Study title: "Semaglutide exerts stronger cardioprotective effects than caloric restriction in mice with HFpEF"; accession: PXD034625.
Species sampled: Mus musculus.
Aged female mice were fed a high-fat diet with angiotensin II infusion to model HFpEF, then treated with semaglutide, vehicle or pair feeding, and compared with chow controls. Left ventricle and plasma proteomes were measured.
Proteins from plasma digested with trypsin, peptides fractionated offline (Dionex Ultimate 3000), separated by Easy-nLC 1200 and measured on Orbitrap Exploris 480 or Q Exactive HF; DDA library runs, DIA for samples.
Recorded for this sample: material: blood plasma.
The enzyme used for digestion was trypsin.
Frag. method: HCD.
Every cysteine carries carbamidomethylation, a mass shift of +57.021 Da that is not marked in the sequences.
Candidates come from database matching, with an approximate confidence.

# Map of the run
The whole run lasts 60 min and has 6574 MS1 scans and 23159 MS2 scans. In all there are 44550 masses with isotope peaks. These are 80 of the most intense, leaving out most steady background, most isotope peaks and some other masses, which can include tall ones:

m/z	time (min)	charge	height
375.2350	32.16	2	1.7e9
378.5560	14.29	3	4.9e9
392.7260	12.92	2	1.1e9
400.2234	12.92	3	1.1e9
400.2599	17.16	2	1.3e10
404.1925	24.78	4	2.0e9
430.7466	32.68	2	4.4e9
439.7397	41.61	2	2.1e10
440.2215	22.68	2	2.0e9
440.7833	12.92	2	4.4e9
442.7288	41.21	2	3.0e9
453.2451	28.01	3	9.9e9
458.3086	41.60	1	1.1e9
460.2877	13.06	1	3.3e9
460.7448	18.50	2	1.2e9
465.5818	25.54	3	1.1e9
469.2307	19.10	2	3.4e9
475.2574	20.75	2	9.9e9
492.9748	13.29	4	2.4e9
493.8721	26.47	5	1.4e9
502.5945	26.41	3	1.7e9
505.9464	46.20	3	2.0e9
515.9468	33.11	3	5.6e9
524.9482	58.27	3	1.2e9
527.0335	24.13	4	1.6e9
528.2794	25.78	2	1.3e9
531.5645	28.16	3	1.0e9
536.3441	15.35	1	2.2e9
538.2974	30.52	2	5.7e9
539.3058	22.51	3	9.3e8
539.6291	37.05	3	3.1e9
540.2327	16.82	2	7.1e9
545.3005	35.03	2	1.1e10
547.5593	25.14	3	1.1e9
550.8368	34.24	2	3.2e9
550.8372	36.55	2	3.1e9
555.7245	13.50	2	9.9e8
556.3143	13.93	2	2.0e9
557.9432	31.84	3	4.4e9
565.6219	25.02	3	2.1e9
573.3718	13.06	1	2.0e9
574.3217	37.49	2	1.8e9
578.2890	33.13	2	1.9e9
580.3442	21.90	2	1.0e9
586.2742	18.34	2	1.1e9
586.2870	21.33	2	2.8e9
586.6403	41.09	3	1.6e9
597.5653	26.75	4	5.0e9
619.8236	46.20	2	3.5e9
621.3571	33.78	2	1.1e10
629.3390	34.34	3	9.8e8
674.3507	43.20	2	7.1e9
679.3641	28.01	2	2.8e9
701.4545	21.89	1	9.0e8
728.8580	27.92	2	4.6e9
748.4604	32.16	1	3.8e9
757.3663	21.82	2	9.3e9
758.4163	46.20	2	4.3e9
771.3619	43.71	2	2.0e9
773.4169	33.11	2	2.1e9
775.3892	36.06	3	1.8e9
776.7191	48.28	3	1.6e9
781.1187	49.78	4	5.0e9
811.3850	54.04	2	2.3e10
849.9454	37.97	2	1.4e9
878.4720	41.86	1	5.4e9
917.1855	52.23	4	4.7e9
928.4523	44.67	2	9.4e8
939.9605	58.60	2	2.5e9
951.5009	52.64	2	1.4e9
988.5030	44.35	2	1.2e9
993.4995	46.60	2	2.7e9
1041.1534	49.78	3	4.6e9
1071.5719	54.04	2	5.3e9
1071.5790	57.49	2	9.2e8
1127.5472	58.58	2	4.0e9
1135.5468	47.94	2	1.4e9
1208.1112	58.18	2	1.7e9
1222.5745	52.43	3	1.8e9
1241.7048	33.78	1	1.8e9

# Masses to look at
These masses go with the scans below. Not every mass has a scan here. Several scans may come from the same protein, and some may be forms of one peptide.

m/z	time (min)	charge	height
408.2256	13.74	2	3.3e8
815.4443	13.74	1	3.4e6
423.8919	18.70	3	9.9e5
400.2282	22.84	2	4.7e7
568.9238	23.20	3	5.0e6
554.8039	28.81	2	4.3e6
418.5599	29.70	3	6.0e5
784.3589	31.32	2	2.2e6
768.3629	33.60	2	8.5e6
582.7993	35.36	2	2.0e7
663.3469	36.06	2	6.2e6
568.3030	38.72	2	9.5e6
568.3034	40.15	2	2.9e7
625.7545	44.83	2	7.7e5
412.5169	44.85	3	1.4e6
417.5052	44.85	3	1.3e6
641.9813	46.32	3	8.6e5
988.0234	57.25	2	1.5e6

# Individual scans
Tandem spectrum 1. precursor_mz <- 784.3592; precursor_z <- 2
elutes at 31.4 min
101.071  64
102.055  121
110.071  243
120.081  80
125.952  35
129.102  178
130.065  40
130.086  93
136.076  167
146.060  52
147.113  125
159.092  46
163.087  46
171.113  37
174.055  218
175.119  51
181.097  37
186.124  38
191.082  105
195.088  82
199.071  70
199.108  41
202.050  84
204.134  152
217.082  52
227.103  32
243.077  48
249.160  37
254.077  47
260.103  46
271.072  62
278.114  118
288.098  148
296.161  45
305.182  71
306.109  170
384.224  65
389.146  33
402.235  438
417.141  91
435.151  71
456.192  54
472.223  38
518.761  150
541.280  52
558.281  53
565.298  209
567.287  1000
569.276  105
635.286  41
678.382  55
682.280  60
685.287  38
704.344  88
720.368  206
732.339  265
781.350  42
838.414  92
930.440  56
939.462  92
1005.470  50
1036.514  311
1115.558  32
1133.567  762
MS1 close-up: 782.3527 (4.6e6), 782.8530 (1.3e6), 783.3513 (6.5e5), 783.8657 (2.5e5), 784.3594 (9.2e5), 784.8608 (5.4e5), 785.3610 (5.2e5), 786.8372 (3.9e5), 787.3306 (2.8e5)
Assignments: y1 147.113, y2 204.134, y3 305.182, y4 402.235, y5 565.298, y6 678.382, y7 838.414, y8 939.462, y9 1036.514, y9++ 518.761, y10 1133.567, y10++ 567.287, b2 306.109, b3 435.151, y1-H2O 129.102, y1-NH3 130.086, y2-H2O 186.124, y4-H2O 384.224, y10-H2O 1115.558, y10-H2O++ 558.281, b2-H2O 288.098, b3-H2O 417.141, a1 191.082, a2 278.114, internal PT-CO 171.113, internal PT-H2O 181.097, internal SE-H2O 199.071, internal PT 199.108, internal SE 217.082, internal EP 227.103, internal PPT 296.161, internal PPTC 456.192, internal PTCI 472.223, internal PPTCI 569.276, internal PTCIY 635.286, internal PPTCIY 732.339, Imm-E 102.055, Imm-Y 136.076, Imm-W 159.092
Leading candidate: W(+31.99)SEPPTCIYPTGK, probability 0.90

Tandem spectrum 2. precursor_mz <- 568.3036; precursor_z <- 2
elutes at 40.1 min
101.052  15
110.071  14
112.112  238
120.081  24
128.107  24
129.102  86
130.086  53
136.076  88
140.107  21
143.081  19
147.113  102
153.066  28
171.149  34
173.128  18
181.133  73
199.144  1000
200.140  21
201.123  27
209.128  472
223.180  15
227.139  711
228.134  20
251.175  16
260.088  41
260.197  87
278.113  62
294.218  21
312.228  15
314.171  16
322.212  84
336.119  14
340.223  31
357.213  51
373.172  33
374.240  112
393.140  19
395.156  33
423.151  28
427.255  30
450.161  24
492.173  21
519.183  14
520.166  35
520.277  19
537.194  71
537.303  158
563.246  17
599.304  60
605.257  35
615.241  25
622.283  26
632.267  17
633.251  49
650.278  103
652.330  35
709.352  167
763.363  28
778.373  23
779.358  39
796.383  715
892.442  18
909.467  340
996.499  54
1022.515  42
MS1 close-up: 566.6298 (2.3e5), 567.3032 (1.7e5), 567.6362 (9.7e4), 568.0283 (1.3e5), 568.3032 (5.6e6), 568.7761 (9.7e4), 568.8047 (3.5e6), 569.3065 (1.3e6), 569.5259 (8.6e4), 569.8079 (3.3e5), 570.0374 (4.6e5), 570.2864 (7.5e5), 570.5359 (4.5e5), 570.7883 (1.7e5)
Assignments: y1 147.113, y2 260.197, y3 374.240, y4 537.303, y5 652.330, y6 709.352, y7 796.383, y8 909.467, y9 996.499, b1 140.107, b2 227.139, b3 340.223, b4 427.255, b6 599.304, y1-H2O 129.102, y1-NH3 130.086, y3-NH3 357.213, y4-NH3 520.277, y7-H2O 778.373, y7-NH3 779.358, y8-NH3 892.442, b2-H2O 209.128, b3-H2O 322.212, a1 112.112, a2 199.144, a3 312.228, internal SI-CO 173.128, internal NL-CO 200.140, internal SI 201.123, internal NL 228.134, internal SGD 260.088, internal YN 278.113, internal GDY 336.119, internal ISGD 373.172, internal DYN 393.140, internal SGDY 423.151, internal GDYN 450.161, Imm-Y 136.076
Leading candidate: (+26.02)-LSISGDYNLK, probability 0.85

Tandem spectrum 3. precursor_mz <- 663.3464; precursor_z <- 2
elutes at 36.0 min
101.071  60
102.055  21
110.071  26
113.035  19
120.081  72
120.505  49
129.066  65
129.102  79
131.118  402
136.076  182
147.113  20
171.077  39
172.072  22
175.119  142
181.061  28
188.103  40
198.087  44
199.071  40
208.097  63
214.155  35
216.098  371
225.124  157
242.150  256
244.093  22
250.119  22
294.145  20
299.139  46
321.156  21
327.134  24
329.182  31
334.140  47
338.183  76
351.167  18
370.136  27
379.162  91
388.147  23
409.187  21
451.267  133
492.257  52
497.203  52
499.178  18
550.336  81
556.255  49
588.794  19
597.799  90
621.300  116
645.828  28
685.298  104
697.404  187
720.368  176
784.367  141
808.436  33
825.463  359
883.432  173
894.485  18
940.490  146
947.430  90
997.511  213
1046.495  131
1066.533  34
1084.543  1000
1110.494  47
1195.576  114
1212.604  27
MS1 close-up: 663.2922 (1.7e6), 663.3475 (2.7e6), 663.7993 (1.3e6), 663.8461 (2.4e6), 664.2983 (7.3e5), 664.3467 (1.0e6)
Assignments: y1 175.119, y2 338.183, y3 451.267, y4 550.336, y5 697.404, y6 825.463, y7 940.490, y8 997.511, y9 1084.543, y10 1212.604, b2 242.150, b3 329.182, y2-NH3 321.156, y6-NH3 808.436, y9-H2O 1066.533, y10-NH3 1195.576, y10-H2O++ 597.799, b2-NH3 225.124, a2 214.155, internal QS-CO 188.103, internal QS-H2O 198.087, internal QS 216.098, internal N(+0.98)Q 244.093, internal QSGN(+0.98) 388.147, Imm-Q 101.071, Imm-F 120.081, Imm-Y 136.076
Leading candidate: LQSGN(+0.98)QFVLYR, probability 0.99

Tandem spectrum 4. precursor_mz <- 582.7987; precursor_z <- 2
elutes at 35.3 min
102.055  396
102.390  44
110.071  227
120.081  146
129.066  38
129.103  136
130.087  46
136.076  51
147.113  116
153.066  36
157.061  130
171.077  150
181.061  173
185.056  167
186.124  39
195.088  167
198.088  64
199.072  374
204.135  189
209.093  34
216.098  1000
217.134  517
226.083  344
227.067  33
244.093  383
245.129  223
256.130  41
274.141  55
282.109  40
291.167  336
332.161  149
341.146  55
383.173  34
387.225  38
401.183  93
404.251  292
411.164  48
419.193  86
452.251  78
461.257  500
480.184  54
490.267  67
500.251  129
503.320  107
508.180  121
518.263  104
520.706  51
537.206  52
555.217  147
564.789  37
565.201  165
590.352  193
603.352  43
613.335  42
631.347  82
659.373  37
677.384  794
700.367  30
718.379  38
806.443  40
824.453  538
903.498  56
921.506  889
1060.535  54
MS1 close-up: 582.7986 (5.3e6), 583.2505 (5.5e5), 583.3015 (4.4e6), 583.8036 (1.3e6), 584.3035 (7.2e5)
Assignments: y1 147.113, y2 204.135, y3 291.167, y4 404.251, y5 503.320, y6 590.352, y7 677.384, y8 824.453, y9 921.506, y9++ 461.257, b2 244.093, b3 341.146, y1-H2O 129.103, y1-NH3 130.087, y2-H2O 186.124, y3-NH3 274.141, y4-NH3 387.225, y7-H2O 659.373, y8-H2O 806.443, y9-H2O 903.498, y9-H2O++ 452.251, b2-H2O 226.083, b2-NH3 227.067, a2 216.098, internal PF-CO 217.134, internal PF 245.129, internal PFS 332.161, internal PFSS 419.193, internal PFSSV 518.263, internal PFSSVL 631.347, Imm-E 102.055, Imm-F 120.081
Leading candidate: NEPFSSVLSGK, probability 0.99

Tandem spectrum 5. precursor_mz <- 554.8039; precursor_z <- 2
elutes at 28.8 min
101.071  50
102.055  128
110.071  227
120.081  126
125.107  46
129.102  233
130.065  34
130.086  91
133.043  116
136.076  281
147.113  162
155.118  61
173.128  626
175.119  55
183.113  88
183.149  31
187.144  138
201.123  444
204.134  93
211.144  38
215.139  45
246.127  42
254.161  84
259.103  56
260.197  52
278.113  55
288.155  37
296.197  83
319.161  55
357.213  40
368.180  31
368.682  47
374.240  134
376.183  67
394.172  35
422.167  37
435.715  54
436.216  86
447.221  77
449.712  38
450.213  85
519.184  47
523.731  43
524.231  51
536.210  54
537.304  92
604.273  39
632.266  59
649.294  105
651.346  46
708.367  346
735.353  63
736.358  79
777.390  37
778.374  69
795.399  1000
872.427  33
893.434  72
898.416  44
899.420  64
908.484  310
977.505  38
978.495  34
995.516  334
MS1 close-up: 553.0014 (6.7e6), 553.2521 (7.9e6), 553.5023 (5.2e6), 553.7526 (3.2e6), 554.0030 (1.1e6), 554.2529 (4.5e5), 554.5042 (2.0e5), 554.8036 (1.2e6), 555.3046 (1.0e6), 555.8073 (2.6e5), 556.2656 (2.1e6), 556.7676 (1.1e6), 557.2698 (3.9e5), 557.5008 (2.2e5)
Assignments: y1 147.113, y2 260.197, y3 374.240, y4 537.304, y5 651.346, y6 708.367, y7 795.399, y8 908.484, y9 995.516, b2 201.123, y1-H2O 129.102, y1-NH3 130.086, y3-NH3 357.213, y7-H2O 777.390, y7-NH3 778.374, y9-H2O 977.505, y9-NH3 978.495, b2-H2O 183.113, b3-H2O 296.197, a2 173.128, internal SGN 259.103, internal NY 278.113, internal SIS 288.155, internal SGNY 422.167, Imm-Y 136.076
Leading candidate: LSISGNYNLK, probability 0.99

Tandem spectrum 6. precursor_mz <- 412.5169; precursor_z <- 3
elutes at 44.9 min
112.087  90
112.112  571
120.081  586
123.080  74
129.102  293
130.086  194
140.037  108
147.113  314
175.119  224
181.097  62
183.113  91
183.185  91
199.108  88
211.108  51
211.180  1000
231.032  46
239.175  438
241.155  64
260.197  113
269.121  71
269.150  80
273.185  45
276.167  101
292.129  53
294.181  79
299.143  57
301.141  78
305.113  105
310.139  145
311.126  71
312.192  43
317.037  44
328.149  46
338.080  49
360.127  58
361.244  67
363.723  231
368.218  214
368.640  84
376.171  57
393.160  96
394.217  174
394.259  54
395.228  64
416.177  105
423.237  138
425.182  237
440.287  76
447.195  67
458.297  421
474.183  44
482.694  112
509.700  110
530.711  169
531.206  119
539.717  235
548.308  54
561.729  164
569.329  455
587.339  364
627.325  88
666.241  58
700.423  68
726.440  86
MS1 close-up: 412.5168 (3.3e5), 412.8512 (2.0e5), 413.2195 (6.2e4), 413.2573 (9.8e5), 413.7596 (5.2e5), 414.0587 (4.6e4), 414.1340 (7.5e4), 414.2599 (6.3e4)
Assignments: y1 175.119, y2 276.167, y3 423.237, y5 627.325, y7++ 447.195, y9++ 561.729, b6 666.241, b2-NH3 211.108, Imm-R-NH3 112.087, Imm-F 120.081
Leading candidate: LNDIDGFFTR with a calcium ion in place of two protons (+37.947 Da) (unlocalised), probability 0.75

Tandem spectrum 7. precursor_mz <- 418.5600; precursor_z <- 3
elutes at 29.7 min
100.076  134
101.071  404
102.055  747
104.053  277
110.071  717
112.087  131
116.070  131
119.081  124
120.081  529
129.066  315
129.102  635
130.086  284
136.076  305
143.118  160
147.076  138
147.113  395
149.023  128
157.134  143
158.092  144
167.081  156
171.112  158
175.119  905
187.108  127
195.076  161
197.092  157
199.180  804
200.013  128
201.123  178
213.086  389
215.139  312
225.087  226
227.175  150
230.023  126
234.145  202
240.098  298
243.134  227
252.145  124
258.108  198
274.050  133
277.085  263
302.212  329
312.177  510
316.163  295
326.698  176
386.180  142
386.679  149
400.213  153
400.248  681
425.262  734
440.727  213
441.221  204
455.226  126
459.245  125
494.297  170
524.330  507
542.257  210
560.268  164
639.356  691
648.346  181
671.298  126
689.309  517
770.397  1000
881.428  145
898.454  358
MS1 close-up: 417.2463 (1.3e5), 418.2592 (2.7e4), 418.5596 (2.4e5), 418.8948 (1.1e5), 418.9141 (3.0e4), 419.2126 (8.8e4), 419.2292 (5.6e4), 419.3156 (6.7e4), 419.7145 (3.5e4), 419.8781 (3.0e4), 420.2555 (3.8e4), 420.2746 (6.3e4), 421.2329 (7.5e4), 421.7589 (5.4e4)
Assignments: y1 175.119, y2 312.177, y3 425.262, y4 524.330, y5 639.356, y6 770.397, y7 898.454, b2 227.175, y1-NH3 158.092, y7-NH3 881.428, y7-H2O++ 440.727, y7-NH3++ 441.221, a2 199.180, Imm-Q 101.071, Imm-E 102.055, Imm-M 104.053, Imm-H 110.071, Imm-R-NH3 112.087
Leading candidate: ILEQMDVIHR, probability 0.99

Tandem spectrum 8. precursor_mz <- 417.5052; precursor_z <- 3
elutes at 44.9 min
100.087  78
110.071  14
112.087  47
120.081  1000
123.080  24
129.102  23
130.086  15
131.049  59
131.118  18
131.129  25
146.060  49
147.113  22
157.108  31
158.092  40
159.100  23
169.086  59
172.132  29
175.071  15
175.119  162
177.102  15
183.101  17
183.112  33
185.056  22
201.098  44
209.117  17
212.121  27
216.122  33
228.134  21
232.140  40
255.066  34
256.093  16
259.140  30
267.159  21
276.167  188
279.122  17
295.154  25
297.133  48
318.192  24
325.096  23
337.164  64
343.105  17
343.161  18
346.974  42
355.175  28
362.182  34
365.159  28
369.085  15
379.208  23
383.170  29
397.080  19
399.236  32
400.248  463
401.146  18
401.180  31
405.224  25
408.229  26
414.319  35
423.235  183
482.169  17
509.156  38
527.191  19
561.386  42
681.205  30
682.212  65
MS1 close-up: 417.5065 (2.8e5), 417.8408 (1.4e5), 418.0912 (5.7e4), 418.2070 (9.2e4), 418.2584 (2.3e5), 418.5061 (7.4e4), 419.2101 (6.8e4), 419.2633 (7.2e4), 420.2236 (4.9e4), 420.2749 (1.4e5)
Assignments: y1 175.119, y2 276.167, y3 423.235, y3++ 212.121, b2 228.134, b4 509.156, b6 681.205, y1-H2O 157.108, y1-NH3 158.092, y2-NH3 259.140, y3-H2O 405.224, Imm-R-NH3 112.087, Imm-F 120.081
Leading candidate: LNDIDGFFTR, carrying an iron(III) ion in place of three protons (+52.911 Da) at an undetermined site, probability 0.90

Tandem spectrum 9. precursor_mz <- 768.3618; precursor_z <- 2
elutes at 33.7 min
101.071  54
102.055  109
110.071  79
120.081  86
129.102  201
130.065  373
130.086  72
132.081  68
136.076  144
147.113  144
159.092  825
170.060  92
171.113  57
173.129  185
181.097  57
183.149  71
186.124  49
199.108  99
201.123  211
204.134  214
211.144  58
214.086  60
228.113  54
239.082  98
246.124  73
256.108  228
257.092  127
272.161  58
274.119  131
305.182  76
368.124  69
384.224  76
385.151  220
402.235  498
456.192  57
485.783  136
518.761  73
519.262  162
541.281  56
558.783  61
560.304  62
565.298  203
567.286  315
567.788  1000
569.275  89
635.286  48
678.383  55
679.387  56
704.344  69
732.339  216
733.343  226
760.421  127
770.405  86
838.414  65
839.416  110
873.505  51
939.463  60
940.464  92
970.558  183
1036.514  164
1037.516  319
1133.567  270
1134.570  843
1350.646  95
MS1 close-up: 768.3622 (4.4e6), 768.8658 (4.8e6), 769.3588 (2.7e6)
Against scan 1, this peptide measures about 31.99 Da lighter. The peaks in common include scan 1's y5, y6, y7, y8, y9, y9++, y10 and y10++. Moved by the same mass: scan 1's b2 to 274.119.
Assignments: y1 147.113, y2 204.134, y3 305.182, y4 402.235, y5 565.298, y6 678.383, y7 838.414, y8 939.463, y9 1036.514, y9++ 518.761, y10 1133.567, y10++ 567.286, b2 274.119, y1-H2O 129.102, y1-NH3 130.086, y2-H2O 186.124, y4-H2O 384.224, b2-H2O 256.108, b3-H2O 385.151, a2 246.124, internal PPTC 456.192, internal PPTCI 569.275, internal PTCIY 635.286, internal PPTCIY 732.339, Imm-E 102.055, Imm-Y 136.076, Imm-W 159.092
Leading candidate: WSEPPTCIYPTGK, probability 0.99

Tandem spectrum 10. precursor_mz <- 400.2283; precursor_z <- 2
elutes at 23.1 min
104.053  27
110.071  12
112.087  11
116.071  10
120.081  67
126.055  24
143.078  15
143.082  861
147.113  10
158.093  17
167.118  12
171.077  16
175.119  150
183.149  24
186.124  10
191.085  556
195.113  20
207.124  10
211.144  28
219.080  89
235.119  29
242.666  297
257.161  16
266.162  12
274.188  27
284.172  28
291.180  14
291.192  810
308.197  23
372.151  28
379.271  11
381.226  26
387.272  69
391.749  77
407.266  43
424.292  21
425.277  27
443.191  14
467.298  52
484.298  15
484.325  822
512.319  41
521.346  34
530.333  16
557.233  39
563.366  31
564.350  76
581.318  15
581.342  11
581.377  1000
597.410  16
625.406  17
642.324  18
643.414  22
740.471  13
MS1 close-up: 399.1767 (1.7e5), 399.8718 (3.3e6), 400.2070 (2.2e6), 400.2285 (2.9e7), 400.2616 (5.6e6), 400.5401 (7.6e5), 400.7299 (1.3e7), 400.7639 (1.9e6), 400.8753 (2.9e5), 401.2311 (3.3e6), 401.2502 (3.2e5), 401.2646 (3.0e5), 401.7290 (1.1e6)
Assignments: y1 175.119, y2 274.188, y3 387.272, y4 484.325, y4++ 242.666, y5 581.377, y5++ 291.192, b2 219.080, y1-NH3 158.093, y2-NH3 257.161, y4-NH3 467.298, y5-NH3 564.350, a2 191.085, internal PP-CO 167.118, internal PI-CO 183.149, internal PP 195.113, internal PI 211.144, internal PPI 308.197, internal PPIV 407.266, Imm-M 104.053, Imm-R-NH3 112.087
Leading candidate: SMPPIVR, probability 0.99

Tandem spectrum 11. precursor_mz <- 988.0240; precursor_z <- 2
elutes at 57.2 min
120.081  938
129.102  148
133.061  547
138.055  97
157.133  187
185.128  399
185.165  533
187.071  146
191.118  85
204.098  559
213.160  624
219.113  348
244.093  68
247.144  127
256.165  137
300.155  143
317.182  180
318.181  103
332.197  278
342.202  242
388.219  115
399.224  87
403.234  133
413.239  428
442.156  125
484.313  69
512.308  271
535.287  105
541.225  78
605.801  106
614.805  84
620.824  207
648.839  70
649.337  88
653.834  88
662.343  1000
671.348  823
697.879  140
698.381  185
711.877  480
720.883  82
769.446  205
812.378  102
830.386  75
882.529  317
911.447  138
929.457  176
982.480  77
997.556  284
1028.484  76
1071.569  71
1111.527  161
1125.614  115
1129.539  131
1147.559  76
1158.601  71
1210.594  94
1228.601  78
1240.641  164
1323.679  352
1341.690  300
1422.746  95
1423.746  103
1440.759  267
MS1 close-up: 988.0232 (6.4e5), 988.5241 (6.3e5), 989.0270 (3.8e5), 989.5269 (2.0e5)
Assignments: y1 133.061, y2 204.098, y3 317.182, y4 388.219, y5 535.287, b2 213.160, b3 342.202, b4 413.239, b5 512.308, b7 769.446, b8 882.529, b9 997.556, b10 1125.614, b11 1240.641, b11++ 620.824, b12 1341.690, b12++ 671.348, b13 1440.759, b13++ 720.883, y2-NH3 187.071, y3-NH3 300.155, b12-H2O 1323.679, b12-H2O++ 662.343, b13-H2O 1422.746, b13-H2O++ 711.877, a2 185.165, a5 484.313, internal AL-CO 157.133, internal AL 185.128, internal FA-CO 191.118, internal FA 219.113, internal DQ 244.093, internal VF 247.144, internal ALA 256.165, internal VFA 318.181, internal FAL 332.197, internal VEAV 399.224, internal FALA 403.234, Imm-F 120.081, b13-H2O isotope 1423.746
Leading candidate: IVEAVKELDQDTVFALAN, probability 0.99

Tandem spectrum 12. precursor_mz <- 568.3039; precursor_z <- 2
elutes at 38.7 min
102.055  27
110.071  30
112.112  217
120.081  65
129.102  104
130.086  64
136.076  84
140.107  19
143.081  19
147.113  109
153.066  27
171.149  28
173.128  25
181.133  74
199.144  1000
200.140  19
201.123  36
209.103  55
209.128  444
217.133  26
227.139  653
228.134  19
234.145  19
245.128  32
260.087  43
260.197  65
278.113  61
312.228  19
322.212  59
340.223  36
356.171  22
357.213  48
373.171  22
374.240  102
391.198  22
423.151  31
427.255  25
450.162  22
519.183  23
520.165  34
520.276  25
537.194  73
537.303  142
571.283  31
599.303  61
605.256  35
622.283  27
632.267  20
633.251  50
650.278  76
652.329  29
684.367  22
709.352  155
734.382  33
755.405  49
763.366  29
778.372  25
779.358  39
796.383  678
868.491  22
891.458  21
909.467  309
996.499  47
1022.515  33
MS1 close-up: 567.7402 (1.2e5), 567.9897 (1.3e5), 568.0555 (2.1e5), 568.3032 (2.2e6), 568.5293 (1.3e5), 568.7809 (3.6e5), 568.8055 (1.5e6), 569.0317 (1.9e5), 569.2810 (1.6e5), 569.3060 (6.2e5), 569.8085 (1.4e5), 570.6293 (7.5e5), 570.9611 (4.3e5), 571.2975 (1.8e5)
The same precursor as scan 2. Shared peaks include that scan's y2, y3, y4, y5, y6, y7, y8 and y9.
Assignments: y1 147.113, y2 260.197, y3 374.240, y4 537.303, y5 652.329, y6 709.352, y7 796.383, y8 909.467, y9 996.499, b1 140.107, b2 227.139, b3 340.223, b4 427.255, b6 599.303, y1-H2O 129.102, y1-NH3 130.086, y3-NH3 357.213, y4-NH3 520.276, y7-H2O 778.372, y7-NH3 779.358, y8-H2O 891.458, b2-H2O 209.128, b3-H2O 322.212, a1 112.112, a2 199.144, a3 312.228, internal SI-CO 173.128, internal NL-CO 200.140, internal SI 201.123, internal NL 228.134, internal SGD 260.087, internal YN 278.113, internal ISGD 373.171, internal YNL 391.198, internal SGDY 423.151, internal GDYN 450.162, Imm-Y 136.076
Leading candidate: (+26.02)-LSISGDYNLK, probability 0.85

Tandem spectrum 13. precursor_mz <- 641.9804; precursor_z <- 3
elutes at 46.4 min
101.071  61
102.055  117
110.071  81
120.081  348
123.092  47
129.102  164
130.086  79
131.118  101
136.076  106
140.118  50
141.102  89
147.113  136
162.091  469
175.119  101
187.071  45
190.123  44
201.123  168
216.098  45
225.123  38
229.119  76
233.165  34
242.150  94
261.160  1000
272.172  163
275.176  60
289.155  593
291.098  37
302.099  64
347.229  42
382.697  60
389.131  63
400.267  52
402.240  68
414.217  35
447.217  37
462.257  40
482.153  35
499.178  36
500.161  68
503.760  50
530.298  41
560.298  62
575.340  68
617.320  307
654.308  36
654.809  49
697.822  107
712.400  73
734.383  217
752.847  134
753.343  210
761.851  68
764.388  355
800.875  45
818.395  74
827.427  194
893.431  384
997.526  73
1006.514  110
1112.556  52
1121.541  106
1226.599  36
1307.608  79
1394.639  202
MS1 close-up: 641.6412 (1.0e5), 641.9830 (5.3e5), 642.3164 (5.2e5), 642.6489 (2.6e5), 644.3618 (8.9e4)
Assignments: y1 175.119, y2 272.172, y3 400.267, y4 560.298, y6 764.388, y6++ 382.697, y7 893.431, y7++ 447.217, y8 1006.514, y8++ 503.760, y9 1121.541, y11++ 654.308, y12 1394.639, y12++ 697.822, y13++ 761.851, y14++ 818.395, b2 289.155, b3 402.240, b4 530.298, b11 1307.608, y13-H2O++ 752.847, y13-NH3++ 753.343, a2 261.160, internal GE 187.071, internal DI-CO 201.123, internal QS 216.098, internal DI 229.119, internal IQ 242.150, internal GED 302.099, internal SGED 389.131, Imm-Q 101.071, Imm-E 102.055, Imm-F 120.081, Imm-Y 136.076, y11++ isotope 654.809
Leading candidate: (+26.02)-VYIQSGEDIEFGCKPR, probability 0.85

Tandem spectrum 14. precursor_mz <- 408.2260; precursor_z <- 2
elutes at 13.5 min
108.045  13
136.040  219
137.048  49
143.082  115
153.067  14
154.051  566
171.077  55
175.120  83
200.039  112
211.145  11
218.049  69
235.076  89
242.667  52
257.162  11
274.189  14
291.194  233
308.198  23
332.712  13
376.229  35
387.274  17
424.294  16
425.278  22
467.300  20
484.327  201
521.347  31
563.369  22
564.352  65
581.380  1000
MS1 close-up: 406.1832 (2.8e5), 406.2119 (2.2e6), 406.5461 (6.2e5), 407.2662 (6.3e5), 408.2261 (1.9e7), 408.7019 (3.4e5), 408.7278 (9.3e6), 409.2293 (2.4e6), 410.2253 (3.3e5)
Against scan 10, the neutral mass is about 16.00 Da heavier. The peaks in common include scan 10's y1, y2, y3, y4, y4++, y5 and y5++. Moved by the same mass: scan 10's b2 to 235.076.
Assignments: y1 175.120, y2 274.189, y3 387.274, y4 484.327, y4++ 242.667, y5 581.380, y5++ 291.194, b2 235.076, y2-NH3 257.162, y4-NH3 467.300, y5-NH3 564.352, b2-CH4SO 171.077, p-CH4SO++ 376.229, internal PI 211.145, internal PPI 308.198
Leading candidate: SM(+15.99)PPIVR, probability 0.99

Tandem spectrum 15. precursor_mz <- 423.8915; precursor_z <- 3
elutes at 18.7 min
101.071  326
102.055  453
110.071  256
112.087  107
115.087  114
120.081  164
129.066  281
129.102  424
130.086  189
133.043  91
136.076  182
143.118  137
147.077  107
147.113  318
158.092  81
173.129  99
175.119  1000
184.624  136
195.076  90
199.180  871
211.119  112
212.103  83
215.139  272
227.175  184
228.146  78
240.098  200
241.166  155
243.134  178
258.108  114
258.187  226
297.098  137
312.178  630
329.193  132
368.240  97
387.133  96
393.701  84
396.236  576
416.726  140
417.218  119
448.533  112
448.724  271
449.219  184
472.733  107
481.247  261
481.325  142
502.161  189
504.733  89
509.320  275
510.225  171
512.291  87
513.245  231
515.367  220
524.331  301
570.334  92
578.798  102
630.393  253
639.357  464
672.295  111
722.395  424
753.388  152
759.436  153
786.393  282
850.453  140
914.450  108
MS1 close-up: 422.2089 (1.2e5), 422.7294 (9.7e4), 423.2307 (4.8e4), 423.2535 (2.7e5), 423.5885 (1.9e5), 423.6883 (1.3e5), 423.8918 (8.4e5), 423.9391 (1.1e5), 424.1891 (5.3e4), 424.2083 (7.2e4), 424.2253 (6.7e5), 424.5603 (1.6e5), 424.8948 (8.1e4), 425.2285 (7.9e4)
Compared with scan 7, the neutral mass is about 15.99 Da heavier. The peaks in common include scan 7's b2, y1, y2, y4 and y5. Moved by the same mass: scan 7's y6 to 786.393, y7 to 914.450.
Assignments: y1 175.119, y2 312.178, y4 524.331, y5 639.357, y6 786.393, y6++ 393.701, y7 914.450, y9++ 578.798, b2 227.175, y1-NH3 158.092, y6-CH4SO 722.395, y7-CH4SO 850.453, y7-H2O++ 448.724, y7-NH3++ 449.219, y8-H2O++ 513.245, a2 199.180, Imm-Q 101.071, Imm-E 102.055, Imm-H 110.071, Imm-R-NH3 112.087
Leading candidate: ILEQM(+15.99)DVIHR, probability 0.99

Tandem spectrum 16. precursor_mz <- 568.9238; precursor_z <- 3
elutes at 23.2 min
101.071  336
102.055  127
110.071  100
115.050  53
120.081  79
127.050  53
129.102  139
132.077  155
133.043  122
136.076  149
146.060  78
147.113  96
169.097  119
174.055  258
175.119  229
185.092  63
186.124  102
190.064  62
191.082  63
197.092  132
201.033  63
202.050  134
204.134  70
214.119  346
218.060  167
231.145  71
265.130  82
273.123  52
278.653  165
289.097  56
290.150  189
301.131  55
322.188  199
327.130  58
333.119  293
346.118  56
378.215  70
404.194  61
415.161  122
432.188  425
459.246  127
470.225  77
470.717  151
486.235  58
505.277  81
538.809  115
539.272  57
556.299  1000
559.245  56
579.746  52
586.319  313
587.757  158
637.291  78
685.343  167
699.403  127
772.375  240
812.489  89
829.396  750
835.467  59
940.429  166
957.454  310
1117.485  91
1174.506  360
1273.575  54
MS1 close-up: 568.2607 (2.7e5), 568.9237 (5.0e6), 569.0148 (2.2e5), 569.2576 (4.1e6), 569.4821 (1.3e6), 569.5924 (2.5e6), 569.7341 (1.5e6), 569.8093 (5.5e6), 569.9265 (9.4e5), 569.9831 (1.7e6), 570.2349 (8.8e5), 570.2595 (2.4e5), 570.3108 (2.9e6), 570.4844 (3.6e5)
Assignments: y1 175.119, y2 322.188, y3 459.246, y4 556.299, y4++ 278.653, y5 685.343, y6 772.375, y7 829.396, y8 957.454, y9 1117.485, y9++ 559.245, y10 1174.506, y10++ 587.757, y11 1273.575, y11++ 637.291, b2 214.119, b3 432.188, y4-NH3 539.272, y8-NH3 940.429, y8-H2O++ 470.225, y8-NH3++ 470.717, b2-NH3 197.092, b3-NH3 415.161, a2 186.124, a3 404.194, internal GC-CO 190.064, internal GC 218.060, internal CQ 289.097, internal NW(+31.99) 333.119, internal GCQ 346.118, Imm-Q 101.071, Imm-E 102.055, Imm-H 110.071, Imm-F 120.081, Imm-C(cam) 133.043
Leading candidate: VNW(+31.99)VGCQGSEPHFR, probability 0.90

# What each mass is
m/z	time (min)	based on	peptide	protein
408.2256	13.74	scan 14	SM(+15.99)PPIVR	Serpina1d
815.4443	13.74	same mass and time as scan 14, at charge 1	SM(+15.99)PPIVR	Serpina1d
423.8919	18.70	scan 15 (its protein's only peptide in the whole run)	ILEQM(+15.99)DVIHR	Dpep1 (rests on one peptide)
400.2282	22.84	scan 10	SMPPIVR	Serpina1d
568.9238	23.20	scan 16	VNW(+31.99)VGCQGSEPHFR	Qsox1
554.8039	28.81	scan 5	LSISGNYNLK	Serpina1d
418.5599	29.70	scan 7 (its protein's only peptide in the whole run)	ILEQMDVIHR	Dpep1 (rests on one peptide)
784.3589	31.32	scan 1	W(+31.99)SEPPTCIYPTGK	Cfhr1
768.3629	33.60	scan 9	WSEPPTCIYPTGK	Cfhr1
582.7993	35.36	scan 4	NEPFSSVLSGK	Cfhr1
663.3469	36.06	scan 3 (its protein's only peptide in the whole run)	LQSGN(+0.98)QFVLYR	Kng2 (rests on one peptide)
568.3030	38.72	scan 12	(+26.02)-LSISGDYNLK	Serpina1b
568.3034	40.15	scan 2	(+26.02)-LSISGDYNLK	Serpina1b
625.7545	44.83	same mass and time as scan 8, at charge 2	LNDIDGFFTR and an iron(III) ion in place of three protons (+52.911 Da), position not fixed by the fragments	Qsox1
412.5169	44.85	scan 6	LNDIDGFFTR, carrying a calcium ion in place of two protons (+37.947 Da) at an undetermined site (uncertain)	Qsox1, if the peptide is right
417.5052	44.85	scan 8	LNDIDGFFTR plus an iron(III) ion in place of three protons (+52.911 Da), site not determined	Qsox1
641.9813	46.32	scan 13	(+26.02)-VYIQSGEDIEFGCKPR	Cfhr1
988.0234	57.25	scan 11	IVEAVKELDQDTVFALAN	Serpina1b

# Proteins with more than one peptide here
- Scans 1, 4, 9 and 13: 3 peptides of Complement factor H-related 1 (Cfhr1, Q61406). These scans cover residues 44-54, 202-214 and 295-310 of its 343 residues.
- Scans 2, 11 and 12: 2 peptides of Alpha-1-antitrypsin 1-2 (Serpina1b, P22599). These scans cover residues 187-204 and 309-318 of its 413 residues.
- Scans 5, 10 and 14: 2 peptides of Alpha-1-antitrypsin 1-4 (Serpina1d, Q00897). These scans cover residues 309-318 and 378-384 of its 413 residues.
- Scans 8 and 16: 2 peptides of Sulfhydryl oxidase 1 (Qsox1, Q8BND5). These scans cover residues 176-185 and 391-404 of its 748 residues. Scan 6 may belong here too.